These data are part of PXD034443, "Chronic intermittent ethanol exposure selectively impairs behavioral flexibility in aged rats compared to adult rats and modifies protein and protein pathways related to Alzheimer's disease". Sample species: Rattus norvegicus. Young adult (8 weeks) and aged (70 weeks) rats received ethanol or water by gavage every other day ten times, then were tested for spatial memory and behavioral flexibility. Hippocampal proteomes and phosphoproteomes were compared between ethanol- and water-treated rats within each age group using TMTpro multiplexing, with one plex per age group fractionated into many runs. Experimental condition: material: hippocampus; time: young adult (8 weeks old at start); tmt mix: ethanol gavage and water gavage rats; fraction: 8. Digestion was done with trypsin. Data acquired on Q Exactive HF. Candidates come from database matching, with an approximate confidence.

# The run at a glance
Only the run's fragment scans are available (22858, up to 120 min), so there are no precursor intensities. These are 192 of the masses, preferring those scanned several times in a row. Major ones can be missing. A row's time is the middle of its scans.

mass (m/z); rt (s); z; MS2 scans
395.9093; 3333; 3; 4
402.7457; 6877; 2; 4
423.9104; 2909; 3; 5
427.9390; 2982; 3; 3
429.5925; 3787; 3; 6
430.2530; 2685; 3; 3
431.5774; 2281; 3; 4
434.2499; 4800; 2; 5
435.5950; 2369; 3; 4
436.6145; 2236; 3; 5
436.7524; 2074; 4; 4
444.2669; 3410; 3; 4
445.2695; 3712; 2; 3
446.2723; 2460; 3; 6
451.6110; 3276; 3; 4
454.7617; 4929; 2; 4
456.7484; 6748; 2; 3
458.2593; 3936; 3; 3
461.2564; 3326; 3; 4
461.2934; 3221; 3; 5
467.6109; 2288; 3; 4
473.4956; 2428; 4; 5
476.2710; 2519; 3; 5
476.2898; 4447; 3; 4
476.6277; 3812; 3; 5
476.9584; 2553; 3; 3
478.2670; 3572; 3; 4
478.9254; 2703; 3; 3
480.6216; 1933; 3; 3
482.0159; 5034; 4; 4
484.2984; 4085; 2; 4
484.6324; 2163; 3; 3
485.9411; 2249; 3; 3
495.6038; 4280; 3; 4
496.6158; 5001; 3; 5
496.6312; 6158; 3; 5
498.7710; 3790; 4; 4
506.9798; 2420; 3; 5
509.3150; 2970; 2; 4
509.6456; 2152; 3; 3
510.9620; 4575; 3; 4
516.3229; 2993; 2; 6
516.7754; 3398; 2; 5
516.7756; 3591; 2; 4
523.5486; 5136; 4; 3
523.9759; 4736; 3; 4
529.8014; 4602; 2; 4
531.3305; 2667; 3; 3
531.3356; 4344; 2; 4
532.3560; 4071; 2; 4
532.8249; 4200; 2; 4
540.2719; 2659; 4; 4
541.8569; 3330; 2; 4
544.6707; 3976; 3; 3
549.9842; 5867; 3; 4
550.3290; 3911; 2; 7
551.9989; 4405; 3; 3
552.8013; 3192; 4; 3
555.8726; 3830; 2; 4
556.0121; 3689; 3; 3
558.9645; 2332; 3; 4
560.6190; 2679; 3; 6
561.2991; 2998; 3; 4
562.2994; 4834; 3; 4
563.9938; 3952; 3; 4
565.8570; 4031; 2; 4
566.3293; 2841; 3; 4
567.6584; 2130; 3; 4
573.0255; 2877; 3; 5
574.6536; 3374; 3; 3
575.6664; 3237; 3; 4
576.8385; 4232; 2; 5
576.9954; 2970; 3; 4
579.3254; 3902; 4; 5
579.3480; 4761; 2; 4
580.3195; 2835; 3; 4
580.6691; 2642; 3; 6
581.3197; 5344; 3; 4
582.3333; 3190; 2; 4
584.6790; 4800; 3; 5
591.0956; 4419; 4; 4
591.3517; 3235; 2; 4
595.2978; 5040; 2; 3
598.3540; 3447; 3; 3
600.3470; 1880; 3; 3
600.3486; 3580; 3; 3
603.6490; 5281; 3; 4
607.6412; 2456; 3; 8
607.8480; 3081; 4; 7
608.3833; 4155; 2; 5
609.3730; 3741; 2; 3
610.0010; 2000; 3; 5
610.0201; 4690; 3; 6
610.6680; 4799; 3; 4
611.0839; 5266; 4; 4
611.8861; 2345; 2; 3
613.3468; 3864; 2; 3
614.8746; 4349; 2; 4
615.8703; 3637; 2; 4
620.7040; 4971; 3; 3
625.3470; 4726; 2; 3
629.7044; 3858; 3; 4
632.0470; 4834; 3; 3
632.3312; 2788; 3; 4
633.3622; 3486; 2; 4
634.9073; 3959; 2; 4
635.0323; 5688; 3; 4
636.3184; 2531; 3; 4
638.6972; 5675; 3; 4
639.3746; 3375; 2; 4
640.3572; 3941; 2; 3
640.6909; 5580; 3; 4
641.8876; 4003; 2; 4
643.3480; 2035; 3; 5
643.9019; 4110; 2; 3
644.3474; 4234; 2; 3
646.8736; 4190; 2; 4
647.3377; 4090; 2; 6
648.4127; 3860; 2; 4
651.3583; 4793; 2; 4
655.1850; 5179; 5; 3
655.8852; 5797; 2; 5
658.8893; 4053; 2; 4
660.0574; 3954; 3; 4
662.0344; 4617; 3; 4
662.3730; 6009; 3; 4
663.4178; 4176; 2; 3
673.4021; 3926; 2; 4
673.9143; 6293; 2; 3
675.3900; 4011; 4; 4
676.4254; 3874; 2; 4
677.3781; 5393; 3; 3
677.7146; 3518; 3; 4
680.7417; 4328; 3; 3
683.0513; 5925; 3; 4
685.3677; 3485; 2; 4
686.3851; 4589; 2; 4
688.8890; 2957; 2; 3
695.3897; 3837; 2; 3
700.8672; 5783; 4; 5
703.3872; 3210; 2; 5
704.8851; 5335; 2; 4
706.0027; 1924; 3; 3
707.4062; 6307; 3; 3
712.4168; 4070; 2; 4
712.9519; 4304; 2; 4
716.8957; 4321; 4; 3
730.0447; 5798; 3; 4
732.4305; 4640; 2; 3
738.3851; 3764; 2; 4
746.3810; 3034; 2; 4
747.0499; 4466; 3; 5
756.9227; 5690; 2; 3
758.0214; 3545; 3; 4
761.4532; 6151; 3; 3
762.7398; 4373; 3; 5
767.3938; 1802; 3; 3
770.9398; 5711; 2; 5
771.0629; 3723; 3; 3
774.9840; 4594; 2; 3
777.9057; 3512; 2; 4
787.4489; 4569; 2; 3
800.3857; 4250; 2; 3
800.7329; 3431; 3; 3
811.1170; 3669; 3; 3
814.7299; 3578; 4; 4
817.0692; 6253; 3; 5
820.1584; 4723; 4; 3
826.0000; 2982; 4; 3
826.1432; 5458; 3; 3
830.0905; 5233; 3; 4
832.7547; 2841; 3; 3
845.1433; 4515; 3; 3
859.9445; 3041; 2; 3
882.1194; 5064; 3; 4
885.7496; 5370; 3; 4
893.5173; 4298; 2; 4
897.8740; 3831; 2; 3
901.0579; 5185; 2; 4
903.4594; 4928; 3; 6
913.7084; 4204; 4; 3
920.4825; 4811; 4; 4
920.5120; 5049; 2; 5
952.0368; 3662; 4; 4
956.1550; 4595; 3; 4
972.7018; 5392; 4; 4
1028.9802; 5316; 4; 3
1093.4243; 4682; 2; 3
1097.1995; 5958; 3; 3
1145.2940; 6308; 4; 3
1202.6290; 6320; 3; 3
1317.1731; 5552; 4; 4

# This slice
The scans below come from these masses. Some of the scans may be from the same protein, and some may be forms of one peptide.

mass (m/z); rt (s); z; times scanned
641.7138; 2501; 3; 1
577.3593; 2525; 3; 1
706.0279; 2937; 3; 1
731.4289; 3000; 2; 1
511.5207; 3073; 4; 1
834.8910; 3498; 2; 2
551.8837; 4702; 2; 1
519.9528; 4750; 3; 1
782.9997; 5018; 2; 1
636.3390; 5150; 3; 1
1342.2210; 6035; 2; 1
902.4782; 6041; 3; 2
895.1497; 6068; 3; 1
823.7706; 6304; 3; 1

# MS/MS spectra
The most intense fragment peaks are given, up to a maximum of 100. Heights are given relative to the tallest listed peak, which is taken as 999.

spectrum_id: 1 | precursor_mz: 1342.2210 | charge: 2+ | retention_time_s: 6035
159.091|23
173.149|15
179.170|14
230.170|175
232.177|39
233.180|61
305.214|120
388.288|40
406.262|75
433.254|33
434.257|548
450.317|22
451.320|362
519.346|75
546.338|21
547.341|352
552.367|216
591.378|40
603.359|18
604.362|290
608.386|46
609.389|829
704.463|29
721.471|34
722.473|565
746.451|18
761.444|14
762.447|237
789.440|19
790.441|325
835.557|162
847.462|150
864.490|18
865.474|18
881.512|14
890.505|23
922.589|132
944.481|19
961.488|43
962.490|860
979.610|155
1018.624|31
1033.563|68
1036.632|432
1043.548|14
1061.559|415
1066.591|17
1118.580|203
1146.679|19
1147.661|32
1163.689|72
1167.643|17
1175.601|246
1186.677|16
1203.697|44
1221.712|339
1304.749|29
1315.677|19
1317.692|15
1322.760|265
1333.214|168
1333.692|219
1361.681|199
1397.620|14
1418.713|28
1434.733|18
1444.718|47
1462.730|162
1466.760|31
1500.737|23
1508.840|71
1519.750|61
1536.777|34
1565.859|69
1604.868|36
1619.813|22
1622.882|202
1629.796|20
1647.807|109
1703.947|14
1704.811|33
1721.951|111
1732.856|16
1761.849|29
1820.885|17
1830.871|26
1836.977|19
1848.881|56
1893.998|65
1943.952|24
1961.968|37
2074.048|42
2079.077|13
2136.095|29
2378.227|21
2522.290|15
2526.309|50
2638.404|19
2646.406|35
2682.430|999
Peptide: (+304.21)-EIGWGDVGGWTGQGGSILGTK(+304.21) (almost certain)
Matched peaks: 159.091: Imm-W, 305.214: whole tag, 406.262: a1, 434.257: b1, 451.320: y1, 519.346: a2, 547.341: b2, 552.367: y2, 591.378: y3-H2O, 604.362: b3, 609.389: y3, 704.463: y4-H2O, 722.473: y4, 762.447: a4, 790.441: b4, 835.557: y5, 847.462: b5, 922.589: y6, 944.481: b6-H2O, 962.490: b6, 979.610: y7, 1018.624: y8-H2O, 1033.563: a7, 1036.632: y8, 1043.548: b7-H2O, 1061.559: b7, 1118.580: b8, 1146.679: y9-H2O, 1147.661: y9-NH3, 1175.601: b9, 1203.697: y10-H2O, 1221.712: y10, 1304.749: y11-H2O, 1322.760: y11, 1333.214: precursor-H2O^2+, 1333.692: a10, 1361.681: b10, 1434.733: a11, 1444.718: b11-H2O, 1462.730: b11, 1508.840: y12, 1519.750: b12, 1565.859: y13, 1604.868: y14-H2O, 1619.813: a13, 1622.882: y14, 1629.796: b13-H2O, 1647.807: b13, 1703.947: y15-H2O, 1721.951: y15, 1761.849: b15, 1820.885: a16, 1830.871: b16-H2O, 1836.977: y16, 1848.881: b16, 1893.998: y17, 1943.952: b17-H2O, 1961.968: b17

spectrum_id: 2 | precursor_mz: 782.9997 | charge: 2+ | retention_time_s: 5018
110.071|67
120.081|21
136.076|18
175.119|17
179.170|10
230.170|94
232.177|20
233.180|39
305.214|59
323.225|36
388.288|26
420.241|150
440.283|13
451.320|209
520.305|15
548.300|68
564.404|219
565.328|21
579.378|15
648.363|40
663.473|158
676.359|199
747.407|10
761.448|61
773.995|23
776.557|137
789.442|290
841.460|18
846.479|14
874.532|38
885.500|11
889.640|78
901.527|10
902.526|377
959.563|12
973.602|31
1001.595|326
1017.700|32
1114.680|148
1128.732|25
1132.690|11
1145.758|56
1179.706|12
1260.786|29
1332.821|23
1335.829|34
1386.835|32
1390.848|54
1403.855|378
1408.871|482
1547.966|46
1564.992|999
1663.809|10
Peptide: (+304.21)-DQQLLVLK(+304.21) (almost certain)
Matched peaks: 305.214: whole tag, 420.241: b1, 451.320: y1, 520.305: a2, 548.300: b2, 564.404: y2, 648.363: a3, 663.473: y3, 676.359: b3, 761.448: a4, 773.995: precursor-H2O^2+, 776.557: y4, 789.442: b4, 874.532: a5, 885.500: b5-NH3, 889.640: y5, 902.526: b5, 973.602: a6, 1001.595: b6, 1017.700: y6, 1114.680: b7, 1128.732: y7-NH3, 1145.758: y7, 1564.992: precursor

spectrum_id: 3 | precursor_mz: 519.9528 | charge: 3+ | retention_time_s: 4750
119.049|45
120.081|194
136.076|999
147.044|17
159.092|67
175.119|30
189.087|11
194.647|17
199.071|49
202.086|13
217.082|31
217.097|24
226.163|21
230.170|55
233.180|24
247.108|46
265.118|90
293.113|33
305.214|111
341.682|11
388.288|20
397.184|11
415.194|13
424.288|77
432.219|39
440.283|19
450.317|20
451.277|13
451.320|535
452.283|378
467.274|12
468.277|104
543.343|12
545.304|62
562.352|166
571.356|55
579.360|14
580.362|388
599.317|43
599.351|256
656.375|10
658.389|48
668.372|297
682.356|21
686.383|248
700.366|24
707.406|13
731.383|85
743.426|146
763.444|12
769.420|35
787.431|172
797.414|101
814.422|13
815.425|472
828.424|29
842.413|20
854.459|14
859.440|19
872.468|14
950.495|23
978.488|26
Peptide: (+304.21)-FFSEYEK(+304.21) (almost certain)
Matched peaks: 120.081: Imm-F, 136.076: Imm-Y, 189.087: int SE-CO, 199.071: int SE-H2O, 217.082: int SE, 226.163: y1^2+, 265.118: int EY-CO, 293.113: int EY, 305.214: whole tag, 424.288: a1, 451.320: y1, 452.283: b1, 562.352: y2-H2O, 571.356: a2, 580.362: y2, 599.351: b2, 658.389: a3, 668.372: b3-H2O, 686.383: b3, 743.426: y3, 787.431: a4, 797.414: b4-H2O, 815.425: b4, 854.459: y4-H2O, 872.468: y4, 950.495: a5, 978.488: b5

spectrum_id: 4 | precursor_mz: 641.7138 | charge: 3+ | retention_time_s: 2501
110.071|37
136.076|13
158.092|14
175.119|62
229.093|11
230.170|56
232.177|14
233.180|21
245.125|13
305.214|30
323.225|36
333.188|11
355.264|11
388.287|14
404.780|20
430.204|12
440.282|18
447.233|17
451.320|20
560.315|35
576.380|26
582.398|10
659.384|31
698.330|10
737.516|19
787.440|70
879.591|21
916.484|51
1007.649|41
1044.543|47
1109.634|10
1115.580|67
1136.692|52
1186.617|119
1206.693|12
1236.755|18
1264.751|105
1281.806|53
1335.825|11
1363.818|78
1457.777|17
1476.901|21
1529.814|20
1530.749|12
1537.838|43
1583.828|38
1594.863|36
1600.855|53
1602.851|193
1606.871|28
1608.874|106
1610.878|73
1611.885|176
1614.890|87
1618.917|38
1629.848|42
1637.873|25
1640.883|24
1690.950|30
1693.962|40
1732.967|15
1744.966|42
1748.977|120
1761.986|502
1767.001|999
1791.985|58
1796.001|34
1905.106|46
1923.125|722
Peptide: (+304.21)-K(+304.21)AAQEQVLNASR (almost certain)
Matched peaks: 158.092: y1-NH3, 175.119: y1, 245.125: y2-NH3, 305.214: whole tag, 333.188: y3, 404.780: b2^2+, 430.204: y4-NH3, 447.233: y4, 560.315: y5, 659.384: y6, 737.516: b1, 787.440: y7, 879.591: b3, 916.484: y8, 1007.649: b4, 1044.543: y9, 1115.580: y10, 1136.692: b5, 1186.617: y11, 1236.755: a6, 1264.751: b6, 1335.825: a7, 1363.818: b7, 1476.901: b8, 1923.125: precursor

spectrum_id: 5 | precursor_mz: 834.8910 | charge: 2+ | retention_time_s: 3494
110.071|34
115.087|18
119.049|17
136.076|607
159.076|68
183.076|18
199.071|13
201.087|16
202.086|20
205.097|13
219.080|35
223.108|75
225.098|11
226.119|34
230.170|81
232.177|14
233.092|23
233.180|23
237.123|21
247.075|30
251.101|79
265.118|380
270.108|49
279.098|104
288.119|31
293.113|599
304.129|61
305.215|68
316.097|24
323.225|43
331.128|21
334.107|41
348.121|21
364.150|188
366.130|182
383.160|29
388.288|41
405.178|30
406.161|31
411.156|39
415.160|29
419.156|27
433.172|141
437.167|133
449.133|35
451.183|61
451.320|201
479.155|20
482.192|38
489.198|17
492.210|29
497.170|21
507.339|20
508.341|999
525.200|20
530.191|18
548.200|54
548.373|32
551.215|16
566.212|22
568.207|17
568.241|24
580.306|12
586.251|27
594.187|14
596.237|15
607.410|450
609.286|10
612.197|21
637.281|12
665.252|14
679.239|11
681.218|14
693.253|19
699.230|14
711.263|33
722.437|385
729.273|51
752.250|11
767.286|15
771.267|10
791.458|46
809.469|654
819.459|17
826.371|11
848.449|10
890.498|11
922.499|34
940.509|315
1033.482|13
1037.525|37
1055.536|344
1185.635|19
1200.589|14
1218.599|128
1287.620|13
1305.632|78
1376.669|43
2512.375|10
Peptide: YEASYDMSDVGK(+304.21) (almost certain)
Matched peaks: 136.076: Imm-Y, 159.076: int AS, 183.076: int EA-H2O, 201.087: int EA, 219.080: int MS, 223.108: int SY-CO, 233.092: int SY-H2O, 247.075: int DM, 251.101: int SY, 265.118: a2, 270.108: int EAS-H2O, 279.098: int YD, 288.119: int EAS, 293.113: b2, 305.215: whole tag, 316.097: int DMS-H2O, 334.107: int DMS, 348.121: int SYD-H2O, 364.150: b3, 366.130: int SYD, 433.172: b4-H2O, 437.167: int ASYD, 449.133: int DMSD, 451.183: b4, 451.320: y1, 497.170: int SYDM, 508.341: y2, 596.237: b5-H2O, 607.410: y3, 711.263: b6-H2O, 722.437: y4, 729.273: b6, 791.458: y5-H2O, 809.469: y5, 826.371: precursor-NH3^2+, 922.499: y6-H2O, 940.509: y6, 1037.525: y7-H2O, 1055.536: y7, 1200.589: y8-H2O, 1218.599: y8, 1287.620: y9-H2O, 1305.632: y9, 1376.669: y10

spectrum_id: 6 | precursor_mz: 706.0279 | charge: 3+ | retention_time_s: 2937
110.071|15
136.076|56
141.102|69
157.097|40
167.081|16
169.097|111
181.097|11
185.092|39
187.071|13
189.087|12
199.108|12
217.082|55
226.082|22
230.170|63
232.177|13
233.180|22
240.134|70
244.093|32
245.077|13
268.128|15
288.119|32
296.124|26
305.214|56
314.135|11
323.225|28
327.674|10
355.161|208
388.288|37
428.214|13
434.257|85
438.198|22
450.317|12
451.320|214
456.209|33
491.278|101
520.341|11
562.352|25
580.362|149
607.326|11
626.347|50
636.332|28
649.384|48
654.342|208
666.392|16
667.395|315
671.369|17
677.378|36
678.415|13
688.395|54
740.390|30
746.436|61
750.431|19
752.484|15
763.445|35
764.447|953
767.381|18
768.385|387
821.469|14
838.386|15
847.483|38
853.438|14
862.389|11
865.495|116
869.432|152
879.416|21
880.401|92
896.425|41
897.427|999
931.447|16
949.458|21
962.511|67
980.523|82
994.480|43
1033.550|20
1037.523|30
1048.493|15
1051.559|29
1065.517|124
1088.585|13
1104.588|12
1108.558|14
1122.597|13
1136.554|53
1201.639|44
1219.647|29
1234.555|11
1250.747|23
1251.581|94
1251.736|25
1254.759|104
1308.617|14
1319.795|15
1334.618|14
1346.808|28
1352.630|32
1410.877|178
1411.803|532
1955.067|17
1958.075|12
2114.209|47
Peptide: (+304.21)-EGYNEPAADTPSEK(+304.21) (almost certain)
Matched peaks: 136.076: Imm-Y, 141.102: int PA-CO, 157.097: int PS-CO, 167.081: int PS-H2O, 169.097: int PA, 181.097: int TP-H2O, 185.092: int PS, 187.071: int AD, 189.087: int DT-CO, 199.108: int TP, 217.082: int DT, 226.082: int NE-H2O, 240.134: int PAA, 244.093: int NE, 288.119: int ADT, 296.124: int DTP-H2O, 305.214: whole tag, 314.135: int DTP, 355.161: int PAAD, 434.257: b1, 451.320: y1, 456.209: int PAADT, 491.278: b2, 562.352: y2-H2O, 580.362: y2, 626.347: a3, 636.332: b3-H2O, 649.384: y3-H2O, 654.342: b3, 667.395: y3, 740.390: a4, 746.436: y4-H2O, 764.447: y4, 768.385: b4, 847.483: y5-H2O, 865.495: y5, 869.432: a5, 879.416: b5-H2O, 880.401: b5-NH3, 897.427: b5, 962.511: y6-H2O, 980.523: y6, 994.480: b6, 1033.550: y7-H2O, 1037.523: a7, 1048.493: b7-NH3, 1051.559: y7, 1065.517: b7, 1104.588: y8-H2O, 1108.558: a8, 1122.597: y8, 1136.554: b8, 1201.639: y9-H2O, 1219.647: y9, 1234.555: b9-NH3, 1251.581: b9, 1334.618: b10-H2O, 1352.630: b10

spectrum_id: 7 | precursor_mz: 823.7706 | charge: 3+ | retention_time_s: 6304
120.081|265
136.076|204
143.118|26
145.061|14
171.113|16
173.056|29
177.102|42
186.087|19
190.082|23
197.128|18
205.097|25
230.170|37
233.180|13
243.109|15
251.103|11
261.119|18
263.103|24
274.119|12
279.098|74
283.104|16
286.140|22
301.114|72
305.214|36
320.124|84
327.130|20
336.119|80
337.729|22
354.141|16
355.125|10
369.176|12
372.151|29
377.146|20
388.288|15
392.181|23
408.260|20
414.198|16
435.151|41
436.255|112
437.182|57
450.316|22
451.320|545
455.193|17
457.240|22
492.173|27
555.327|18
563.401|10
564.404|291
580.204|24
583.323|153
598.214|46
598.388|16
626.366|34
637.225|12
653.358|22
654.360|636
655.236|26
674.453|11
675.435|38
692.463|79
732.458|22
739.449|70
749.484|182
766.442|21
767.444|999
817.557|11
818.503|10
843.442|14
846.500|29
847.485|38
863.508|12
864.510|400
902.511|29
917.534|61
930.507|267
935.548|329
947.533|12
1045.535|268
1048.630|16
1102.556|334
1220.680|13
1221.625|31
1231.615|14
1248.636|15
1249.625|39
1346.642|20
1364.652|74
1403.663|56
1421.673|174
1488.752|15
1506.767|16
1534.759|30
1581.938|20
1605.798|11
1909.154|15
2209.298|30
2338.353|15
Peptide: (+304.21)-MFAIYDGFDGLAN(+0.98)GQIK(+304.21) (almost certain)
Matched peaks: 120.081: Imm-F, 136.076: Imm-Y, 143.118: int GL-CO, 145.061: int DG-CO, 171.113: int GL, 173.056: int DG, 177.102: int GF-CO, 186.087: int GQ, 205.097: int GF, 251.103: int YD-CO, 263.103: int FD, 279.098: int YD, 286.140: int DGL, 301.114: int N(+0.98)GQ, 305.214: whole tag, 320.124: int DGF, 336.119: int YDG, 372.151: int AN(+0.98)GQ, 377.146: int GFDG, 392.181: int IYD, 408.260: a1, 414.198: int N(+0.98)GQI, 435.151: int DGFD, 436.255: b1, 451.320: y1, 555.327: a2, 564.404: y2, 583.323: b2, 626.366: a3, 654.360: b3, 674.453: y3-H2O, 675.435: y3-NH3, 692.463: y3, 732.458: y4-NH3, 739.449: a4, 749.484: y4, 767.444: b4, 847.485: y5-NH3, 864.510: y5, 902.511: a5, 930.507: b5, 935.548: y6, 1045.535: b6, 1048.630: y7, 1102.556: b7, 1220.680: y9, 1221.625: a8, 1231.615: b8-H2O, 1249.625: b8, 1346.642: b9-H2O, 1364.652: b9, 1403.663: b10-H2O, 1421.673: b10, 1506.767: a11, 1534.759: b11, 1605.798: b12

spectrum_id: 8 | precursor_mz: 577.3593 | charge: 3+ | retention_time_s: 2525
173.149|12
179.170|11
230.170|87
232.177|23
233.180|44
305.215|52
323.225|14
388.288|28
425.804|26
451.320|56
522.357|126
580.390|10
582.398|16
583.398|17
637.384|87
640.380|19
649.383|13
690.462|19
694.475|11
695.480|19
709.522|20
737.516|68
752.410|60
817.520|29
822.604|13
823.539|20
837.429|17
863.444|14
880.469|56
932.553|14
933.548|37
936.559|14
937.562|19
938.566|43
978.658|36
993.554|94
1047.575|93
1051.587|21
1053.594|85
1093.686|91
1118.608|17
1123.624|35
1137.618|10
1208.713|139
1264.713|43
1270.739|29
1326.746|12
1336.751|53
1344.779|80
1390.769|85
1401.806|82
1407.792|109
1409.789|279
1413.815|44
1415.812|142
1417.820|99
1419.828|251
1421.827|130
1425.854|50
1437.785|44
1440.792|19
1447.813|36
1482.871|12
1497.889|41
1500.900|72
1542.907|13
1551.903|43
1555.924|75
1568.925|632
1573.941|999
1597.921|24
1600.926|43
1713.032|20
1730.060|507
Peptide: (+304.21)-K(+304.21)LQDDAK(+304.21) (almost certain)
Matched peaks: 305.215: whole tag, 425.804: b2^2+, 451.320: y1, 522.357: y2, 637.384: y3, 640.380: b6^2+, 709.522: a1, 737.516: b1, 752.410: y4, 822.604: a2, 863.444: y5-NH3, 880.469: y5, 978.658: b3, 993.554: y6, 1093.686: b4, 1208.713: b5, 1730.060: precursor

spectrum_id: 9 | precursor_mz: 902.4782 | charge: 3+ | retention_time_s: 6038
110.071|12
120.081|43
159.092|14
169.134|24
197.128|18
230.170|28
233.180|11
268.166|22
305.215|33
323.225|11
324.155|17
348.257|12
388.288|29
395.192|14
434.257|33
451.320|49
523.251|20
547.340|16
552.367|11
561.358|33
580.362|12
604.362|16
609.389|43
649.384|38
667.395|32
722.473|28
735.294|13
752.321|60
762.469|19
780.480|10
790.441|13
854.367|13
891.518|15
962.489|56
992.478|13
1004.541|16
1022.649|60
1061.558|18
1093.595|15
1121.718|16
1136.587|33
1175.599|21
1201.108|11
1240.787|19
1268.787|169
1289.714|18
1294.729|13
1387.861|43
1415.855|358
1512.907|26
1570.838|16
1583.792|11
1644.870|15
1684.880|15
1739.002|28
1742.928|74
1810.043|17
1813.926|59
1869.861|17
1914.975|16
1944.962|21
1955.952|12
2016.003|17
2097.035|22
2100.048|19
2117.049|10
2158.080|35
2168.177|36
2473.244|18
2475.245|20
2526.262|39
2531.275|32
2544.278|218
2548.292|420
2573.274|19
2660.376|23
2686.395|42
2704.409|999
Peptide: not identified

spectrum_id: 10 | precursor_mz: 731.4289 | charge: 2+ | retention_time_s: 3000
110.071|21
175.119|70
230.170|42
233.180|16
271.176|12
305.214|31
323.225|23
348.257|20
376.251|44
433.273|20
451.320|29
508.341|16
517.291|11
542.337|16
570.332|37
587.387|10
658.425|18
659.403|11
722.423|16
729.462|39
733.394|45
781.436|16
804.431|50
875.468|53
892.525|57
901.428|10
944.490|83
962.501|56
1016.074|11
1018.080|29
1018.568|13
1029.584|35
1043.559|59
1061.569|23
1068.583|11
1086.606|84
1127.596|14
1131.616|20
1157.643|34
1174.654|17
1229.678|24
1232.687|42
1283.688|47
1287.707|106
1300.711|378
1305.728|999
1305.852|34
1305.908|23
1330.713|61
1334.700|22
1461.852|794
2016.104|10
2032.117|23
Peptide: (+304.21)-AGHYAASVIIR (almost certain)
Matched peaks: 110.071: Imm-H, 175.119: y1, 271.176: y2-NH3, 305.214: whole tag, 348.257: a1, 376.251: b1, 433.273: b2, 542.337: a3, 570.332: b3, 587.387: y5, 658.425: y6, 722.423: precursor-H2O^2+, 729.462: y7, 733.394: b4, 804.431: b5, 875.468: b6, 892.525: y8, 944.490: b7-H2O, 962.501: b7, 1029.584: y9, 1043.559: b8-H2O, 1061.569: b8, 1086.606: y10, 1174.654: b9, 1461.852: precursor

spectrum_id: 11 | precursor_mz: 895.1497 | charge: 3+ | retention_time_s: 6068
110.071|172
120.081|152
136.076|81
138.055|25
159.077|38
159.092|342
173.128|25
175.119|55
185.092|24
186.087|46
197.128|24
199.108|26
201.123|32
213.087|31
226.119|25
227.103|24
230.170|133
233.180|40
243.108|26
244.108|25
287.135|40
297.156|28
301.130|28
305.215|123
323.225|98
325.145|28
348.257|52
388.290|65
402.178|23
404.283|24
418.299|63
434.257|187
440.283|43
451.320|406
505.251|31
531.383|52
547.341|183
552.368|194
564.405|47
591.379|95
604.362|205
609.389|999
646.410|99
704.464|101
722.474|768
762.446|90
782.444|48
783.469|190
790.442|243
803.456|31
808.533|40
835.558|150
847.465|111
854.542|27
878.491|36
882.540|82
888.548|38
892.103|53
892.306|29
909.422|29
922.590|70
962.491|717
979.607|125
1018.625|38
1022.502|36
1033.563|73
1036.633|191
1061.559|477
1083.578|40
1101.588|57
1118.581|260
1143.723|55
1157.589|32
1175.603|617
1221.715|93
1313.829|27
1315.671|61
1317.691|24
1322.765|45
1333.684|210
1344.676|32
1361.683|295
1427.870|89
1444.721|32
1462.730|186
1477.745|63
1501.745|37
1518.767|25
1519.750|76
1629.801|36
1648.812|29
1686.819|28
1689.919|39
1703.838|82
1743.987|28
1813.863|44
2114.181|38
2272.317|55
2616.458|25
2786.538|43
The same neutral mass as scan 1, at another charge. Shared peaks include scan 1's y3, y4, y5, y6, y7, y8, y10 and y11.
Peptide: (+304.21)-EIGWGDVGGWTGQGGSILGTK(+304.21) (almost certain)
Matched peaks: 159.077: int TG, 159.092: Imm-W, 173.128: int SI-CO, 186.087: int GQ, 201.123: int SI, 243.108: int GQG, 244.108: int GW, 287.135: int TGQ, 301.130: int GWG, 305.215: whole tag, 402.178: int GGWT, 434.257: b1, 451.320: y1, 547.341: b2, 552.368: y2, 591.379: y3-H2O, 604.362: b3, 609.389: y3, 704.464: y4-H2O, 722.474: y4, 762.446: a4, 790.442: b4, 835.558: y5, 847.465: b5, 922.590: y6, 962.491: b6, 979.607: y7, 1018.625: y8-H2O, 1033.563: a7, 1036.633: y8, 1061.559: b7, 1118.581: b8, 1157.589: b9-H2O, 1175.603: b9, 1221.715: y10, 1322.765: y11, 1333.684: a10, 1361.683: b10, 1444.721: b11-H2O, 1462.730: b11, 1501.745: b12-H2O, 1519.750: b12, 1629.801: b13-H2O, 1686.819: b14-H2O

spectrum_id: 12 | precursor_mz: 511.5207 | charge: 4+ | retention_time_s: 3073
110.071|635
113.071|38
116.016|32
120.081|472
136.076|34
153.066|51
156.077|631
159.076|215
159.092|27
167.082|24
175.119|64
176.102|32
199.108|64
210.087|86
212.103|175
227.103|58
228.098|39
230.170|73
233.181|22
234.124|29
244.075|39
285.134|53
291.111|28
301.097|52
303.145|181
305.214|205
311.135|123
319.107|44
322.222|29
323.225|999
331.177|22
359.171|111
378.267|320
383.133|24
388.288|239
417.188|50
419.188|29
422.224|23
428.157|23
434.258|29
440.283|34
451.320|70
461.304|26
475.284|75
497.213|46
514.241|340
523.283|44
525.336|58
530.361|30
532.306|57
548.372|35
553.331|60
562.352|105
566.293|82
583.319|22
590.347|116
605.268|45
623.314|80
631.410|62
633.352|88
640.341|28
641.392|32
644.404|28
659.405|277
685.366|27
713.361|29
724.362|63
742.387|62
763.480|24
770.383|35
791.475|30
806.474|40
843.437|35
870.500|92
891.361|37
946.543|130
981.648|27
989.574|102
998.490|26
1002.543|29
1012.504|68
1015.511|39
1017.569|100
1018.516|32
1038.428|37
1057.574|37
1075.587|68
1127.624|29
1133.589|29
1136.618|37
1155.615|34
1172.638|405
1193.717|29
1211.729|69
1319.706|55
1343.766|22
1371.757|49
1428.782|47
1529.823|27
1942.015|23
Peptide: (+304.21)-TGC(+57.02)TFPEK(+304.21)PNFH (almost certain)
Matched peaks: 110.071: Imm-H, 120.081: Imm-F, 156.077: y1, 285.134: y2-H2O, 301.097: int GC(+57.02)T-H2O, 303.145: y2, 305.214: whole tag, 319.107: int GC(+57.02)T, 359.171: int PNF, 378.267: a1, 417.188: y3, 497.213: y4-NH3, 514.241: y4, 623.314: b3, 641.392: int PEK(+304.21)-H2O, 644.404: int K(+304.21)PN, 659.405: int PEK(+304.21), 724.362: b4, 791.475: int K(+304.21)PNF, 806.474: int FPEK(+304.21), 870.500: int PEK(+304.21)PN, 946.543: y5, 1017.569: int PEK(+304.21)PNF, 1057.574: y6-H2O, 1075.587: y6, 1155.615: y7-NH3, 1172.638: y7, 1319.706: y8, 1529.823: b8

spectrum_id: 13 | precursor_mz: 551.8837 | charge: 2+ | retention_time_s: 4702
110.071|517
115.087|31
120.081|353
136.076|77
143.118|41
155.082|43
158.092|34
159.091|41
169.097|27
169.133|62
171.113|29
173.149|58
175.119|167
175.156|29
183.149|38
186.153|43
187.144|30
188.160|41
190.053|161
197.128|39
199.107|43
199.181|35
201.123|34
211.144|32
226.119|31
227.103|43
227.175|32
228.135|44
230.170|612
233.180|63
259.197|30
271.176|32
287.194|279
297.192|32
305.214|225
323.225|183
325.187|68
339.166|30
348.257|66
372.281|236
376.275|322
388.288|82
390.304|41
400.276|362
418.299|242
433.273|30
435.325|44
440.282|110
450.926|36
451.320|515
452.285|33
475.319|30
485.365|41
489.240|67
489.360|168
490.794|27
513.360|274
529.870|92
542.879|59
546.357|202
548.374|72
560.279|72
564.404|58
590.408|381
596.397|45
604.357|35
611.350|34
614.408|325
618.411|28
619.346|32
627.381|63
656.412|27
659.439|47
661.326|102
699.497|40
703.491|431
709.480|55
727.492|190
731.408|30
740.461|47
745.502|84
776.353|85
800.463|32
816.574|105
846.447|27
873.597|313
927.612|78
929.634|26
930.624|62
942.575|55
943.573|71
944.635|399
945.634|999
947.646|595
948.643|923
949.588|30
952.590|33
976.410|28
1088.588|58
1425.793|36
Peptide: none found

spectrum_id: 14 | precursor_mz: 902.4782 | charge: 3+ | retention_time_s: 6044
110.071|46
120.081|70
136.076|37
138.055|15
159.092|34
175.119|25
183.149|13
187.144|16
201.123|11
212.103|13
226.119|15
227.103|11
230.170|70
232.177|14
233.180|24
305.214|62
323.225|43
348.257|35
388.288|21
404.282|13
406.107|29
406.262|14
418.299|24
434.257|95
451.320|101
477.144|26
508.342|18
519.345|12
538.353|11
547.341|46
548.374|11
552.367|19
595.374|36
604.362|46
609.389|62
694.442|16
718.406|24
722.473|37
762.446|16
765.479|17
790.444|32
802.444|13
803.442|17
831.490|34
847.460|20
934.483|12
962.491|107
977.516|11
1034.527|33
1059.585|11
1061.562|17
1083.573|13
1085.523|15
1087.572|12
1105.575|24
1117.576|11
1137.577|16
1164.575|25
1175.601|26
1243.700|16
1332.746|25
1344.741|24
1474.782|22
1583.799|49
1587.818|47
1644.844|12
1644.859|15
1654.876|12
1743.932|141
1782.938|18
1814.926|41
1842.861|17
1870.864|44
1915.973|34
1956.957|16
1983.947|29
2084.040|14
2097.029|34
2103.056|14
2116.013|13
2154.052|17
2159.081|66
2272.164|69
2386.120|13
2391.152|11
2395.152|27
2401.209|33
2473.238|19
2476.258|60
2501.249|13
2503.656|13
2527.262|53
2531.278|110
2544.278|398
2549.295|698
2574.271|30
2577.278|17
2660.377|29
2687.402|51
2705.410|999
Peptide: no confident match

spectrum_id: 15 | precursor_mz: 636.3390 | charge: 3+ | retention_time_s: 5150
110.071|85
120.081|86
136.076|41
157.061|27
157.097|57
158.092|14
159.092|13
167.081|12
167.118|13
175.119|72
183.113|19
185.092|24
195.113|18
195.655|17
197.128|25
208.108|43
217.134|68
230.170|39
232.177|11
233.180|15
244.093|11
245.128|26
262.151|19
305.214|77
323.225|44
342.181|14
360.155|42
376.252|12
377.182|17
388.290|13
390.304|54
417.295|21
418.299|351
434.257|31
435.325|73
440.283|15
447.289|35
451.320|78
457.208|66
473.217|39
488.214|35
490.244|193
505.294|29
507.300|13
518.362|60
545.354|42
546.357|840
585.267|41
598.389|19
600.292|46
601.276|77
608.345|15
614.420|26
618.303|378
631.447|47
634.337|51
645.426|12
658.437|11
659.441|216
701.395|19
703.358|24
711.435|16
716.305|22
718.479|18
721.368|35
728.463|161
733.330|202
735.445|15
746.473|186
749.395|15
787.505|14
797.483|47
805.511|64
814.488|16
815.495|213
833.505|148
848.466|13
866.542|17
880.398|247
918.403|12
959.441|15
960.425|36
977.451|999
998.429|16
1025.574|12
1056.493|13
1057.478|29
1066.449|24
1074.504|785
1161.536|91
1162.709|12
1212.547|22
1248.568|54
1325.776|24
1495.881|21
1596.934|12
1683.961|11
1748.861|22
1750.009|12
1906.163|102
Peptide: (+304.21)-LQISSPPFDQPMSR (almost certain)
Matched peaks: 120.081: Imm-F, 157.097: int SP-CO, 158.092: y1-NH3, 167.081: int SP-H2O, 167.118: int PP-CO, 175.119: y1, 185.092: int SP, 195.113: int PP, 217.134: int PF-CO, 244.093: int DQ, 245.128: int PF, 262.151: y2, 305.214: whole tag, 342.181: int PPF, 360.155: int PFD, 390.304: a1, 418.299: b1, 457.208: int PPFD, 473.217: y4-NH3, 488.214: int PFDQ, 490.244: y4, 518.362: a2, 546.357: b2, 585.267: int PPFDQ, 600.292: y5-H2O, 601.276: y5-NH3, 618.303: y5, 631.447: a3, 659.441: b3, 716.305: y6-NH3, 718.479: a4, 728.463: b4-H2O, 733.330: y6, 746.473: b4, 805.511: a5, 815.495: b5-H2O, 833.505: b5, 880.398: y7, 959.441: y8-H2O, 960.425: y8-NH3, 977.451: y8, 1056.493: y9-H2O, 1057.478: y9-NH3, 1074.504: y9, 1161.536: y10, 1248.568: y11

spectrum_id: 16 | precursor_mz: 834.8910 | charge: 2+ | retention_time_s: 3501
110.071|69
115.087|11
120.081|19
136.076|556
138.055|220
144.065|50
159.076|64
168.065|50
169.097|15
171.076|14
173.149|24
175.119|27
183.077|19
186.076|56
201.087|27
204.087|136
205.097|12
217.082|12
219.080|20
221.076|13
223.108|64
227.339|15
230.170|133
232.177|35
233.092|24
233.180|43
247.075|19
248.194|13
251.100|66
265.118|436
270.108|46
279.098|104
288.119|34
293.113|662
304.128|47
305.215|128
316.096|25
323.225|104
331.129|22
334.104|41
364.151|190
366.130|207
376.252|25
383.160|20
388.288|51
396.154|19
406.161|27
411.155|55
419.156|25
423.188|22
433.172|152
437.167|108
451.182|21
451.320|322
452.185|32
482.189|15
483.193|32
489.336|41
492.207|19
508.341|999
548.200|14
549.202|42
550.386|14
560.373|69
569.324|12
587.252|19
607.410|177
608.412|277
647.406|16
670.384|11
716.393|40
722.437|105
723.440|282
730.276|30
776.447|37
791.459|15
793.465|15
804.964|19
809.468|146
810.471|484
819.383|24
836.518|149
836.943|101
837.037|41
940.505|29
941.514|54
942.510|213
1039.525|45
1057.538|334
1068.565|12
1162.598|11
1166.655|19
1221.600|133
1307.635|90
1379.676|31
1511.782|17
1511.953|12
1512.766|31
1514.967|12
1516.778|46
The same precursor as scan 5 and at about the same time. Shared peaks include that scan's b3, b4, y1, y2, y3, y4, y5 and y6.
Peptide: YEASYDMSDVGK(+304.21) (almost certain)
Matched peaks: 136.076: Imm-Y, 159.076: int AS, 183.077: int EA-H2O, 201.087: int EA, 219.080: int MS, 223.108: int SY-CO, 233.092: int SY-H2O, 247.075: int DM, 251.100: int SY, 265.118: a2, 270.108: int EAS-H2O, 279.098: int YD, 288.119: int EAS, 293.113: b2, 305.215: whole tag, 316.096: int DMS-H2O, 334.104: int DMS, 364.151: b3, 366.130: int SYD, 423.188: a4, 433.172: b4-H2O, 437.167: int ASYD, 451.182: b4, 451.320: y1, 508.341: y2, 607.410: y3, 722.437: y4, 791.459: y5-H2O, 809.468: y5, 940.505: y6

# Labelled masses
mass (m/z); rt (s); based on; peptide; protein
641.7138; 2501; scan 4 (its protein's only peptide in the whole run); (+304.21)-K(+304.21)AAQEQVLNASR; Dnajc2 (rests on one peptide)
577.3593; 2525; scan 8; (+304.21)-K(+304.21)LQDDAK(+304.21); Fmnl2
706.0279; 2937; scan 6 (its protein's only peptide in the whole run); (+304.21)-EGYNEPAADTPSEK(+304.21); Ubr3 (rests on one peptide)
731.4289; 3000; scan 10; (+304.21)-AGHYAASVIIR; Adk
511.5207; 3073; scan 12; (+304.21)-TGC(+57.02)TFPEK(+304.21)PNFH; Adk
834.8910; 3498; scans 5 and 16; YEASYDMSDVGK(+304.21); Pfkp
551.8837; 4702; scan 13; unlabelled; -
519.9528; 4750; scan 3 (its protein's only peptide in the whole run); (+304.21)-FFSEYEK(+304.21); Cab39 (rests on one peptide)
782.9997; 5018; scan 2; (+304.21)-DQQLLVLK(+304.21); Lpgat1
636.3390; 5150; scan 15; (+304.21)-LQISSPPFDQPMSR; Cdk17
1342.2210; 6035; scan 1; (+304.21)-EIGWGDVGGWTGQGGSILGTK(+304.21); Pfkp
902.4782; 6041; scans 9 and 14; unlabelled; -
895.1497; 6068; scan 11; (+304.21)-EIGWGDVGGWTGQGGSILGTK(+304.21); Pfkp
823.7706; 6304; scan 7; (+304.21)-MFAIYDGFDGLAN(+0.98)GQIK(+304.21); Pfkp

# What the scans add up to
- Scans 1, 5, 7, 11 and 16: 3 peptides of ATP-dependent 6-phosphofructokinase, platelet type (Pfkp, P47860). These scans cover residues 443-480 and 764-775 of its 788 residues.
- Scans 10 and 12: 2 peptides of Adenosine kinase (Adk, A0A0G2K6X9). These scans cover residues 380-390 and 392-403 of its 403 residues.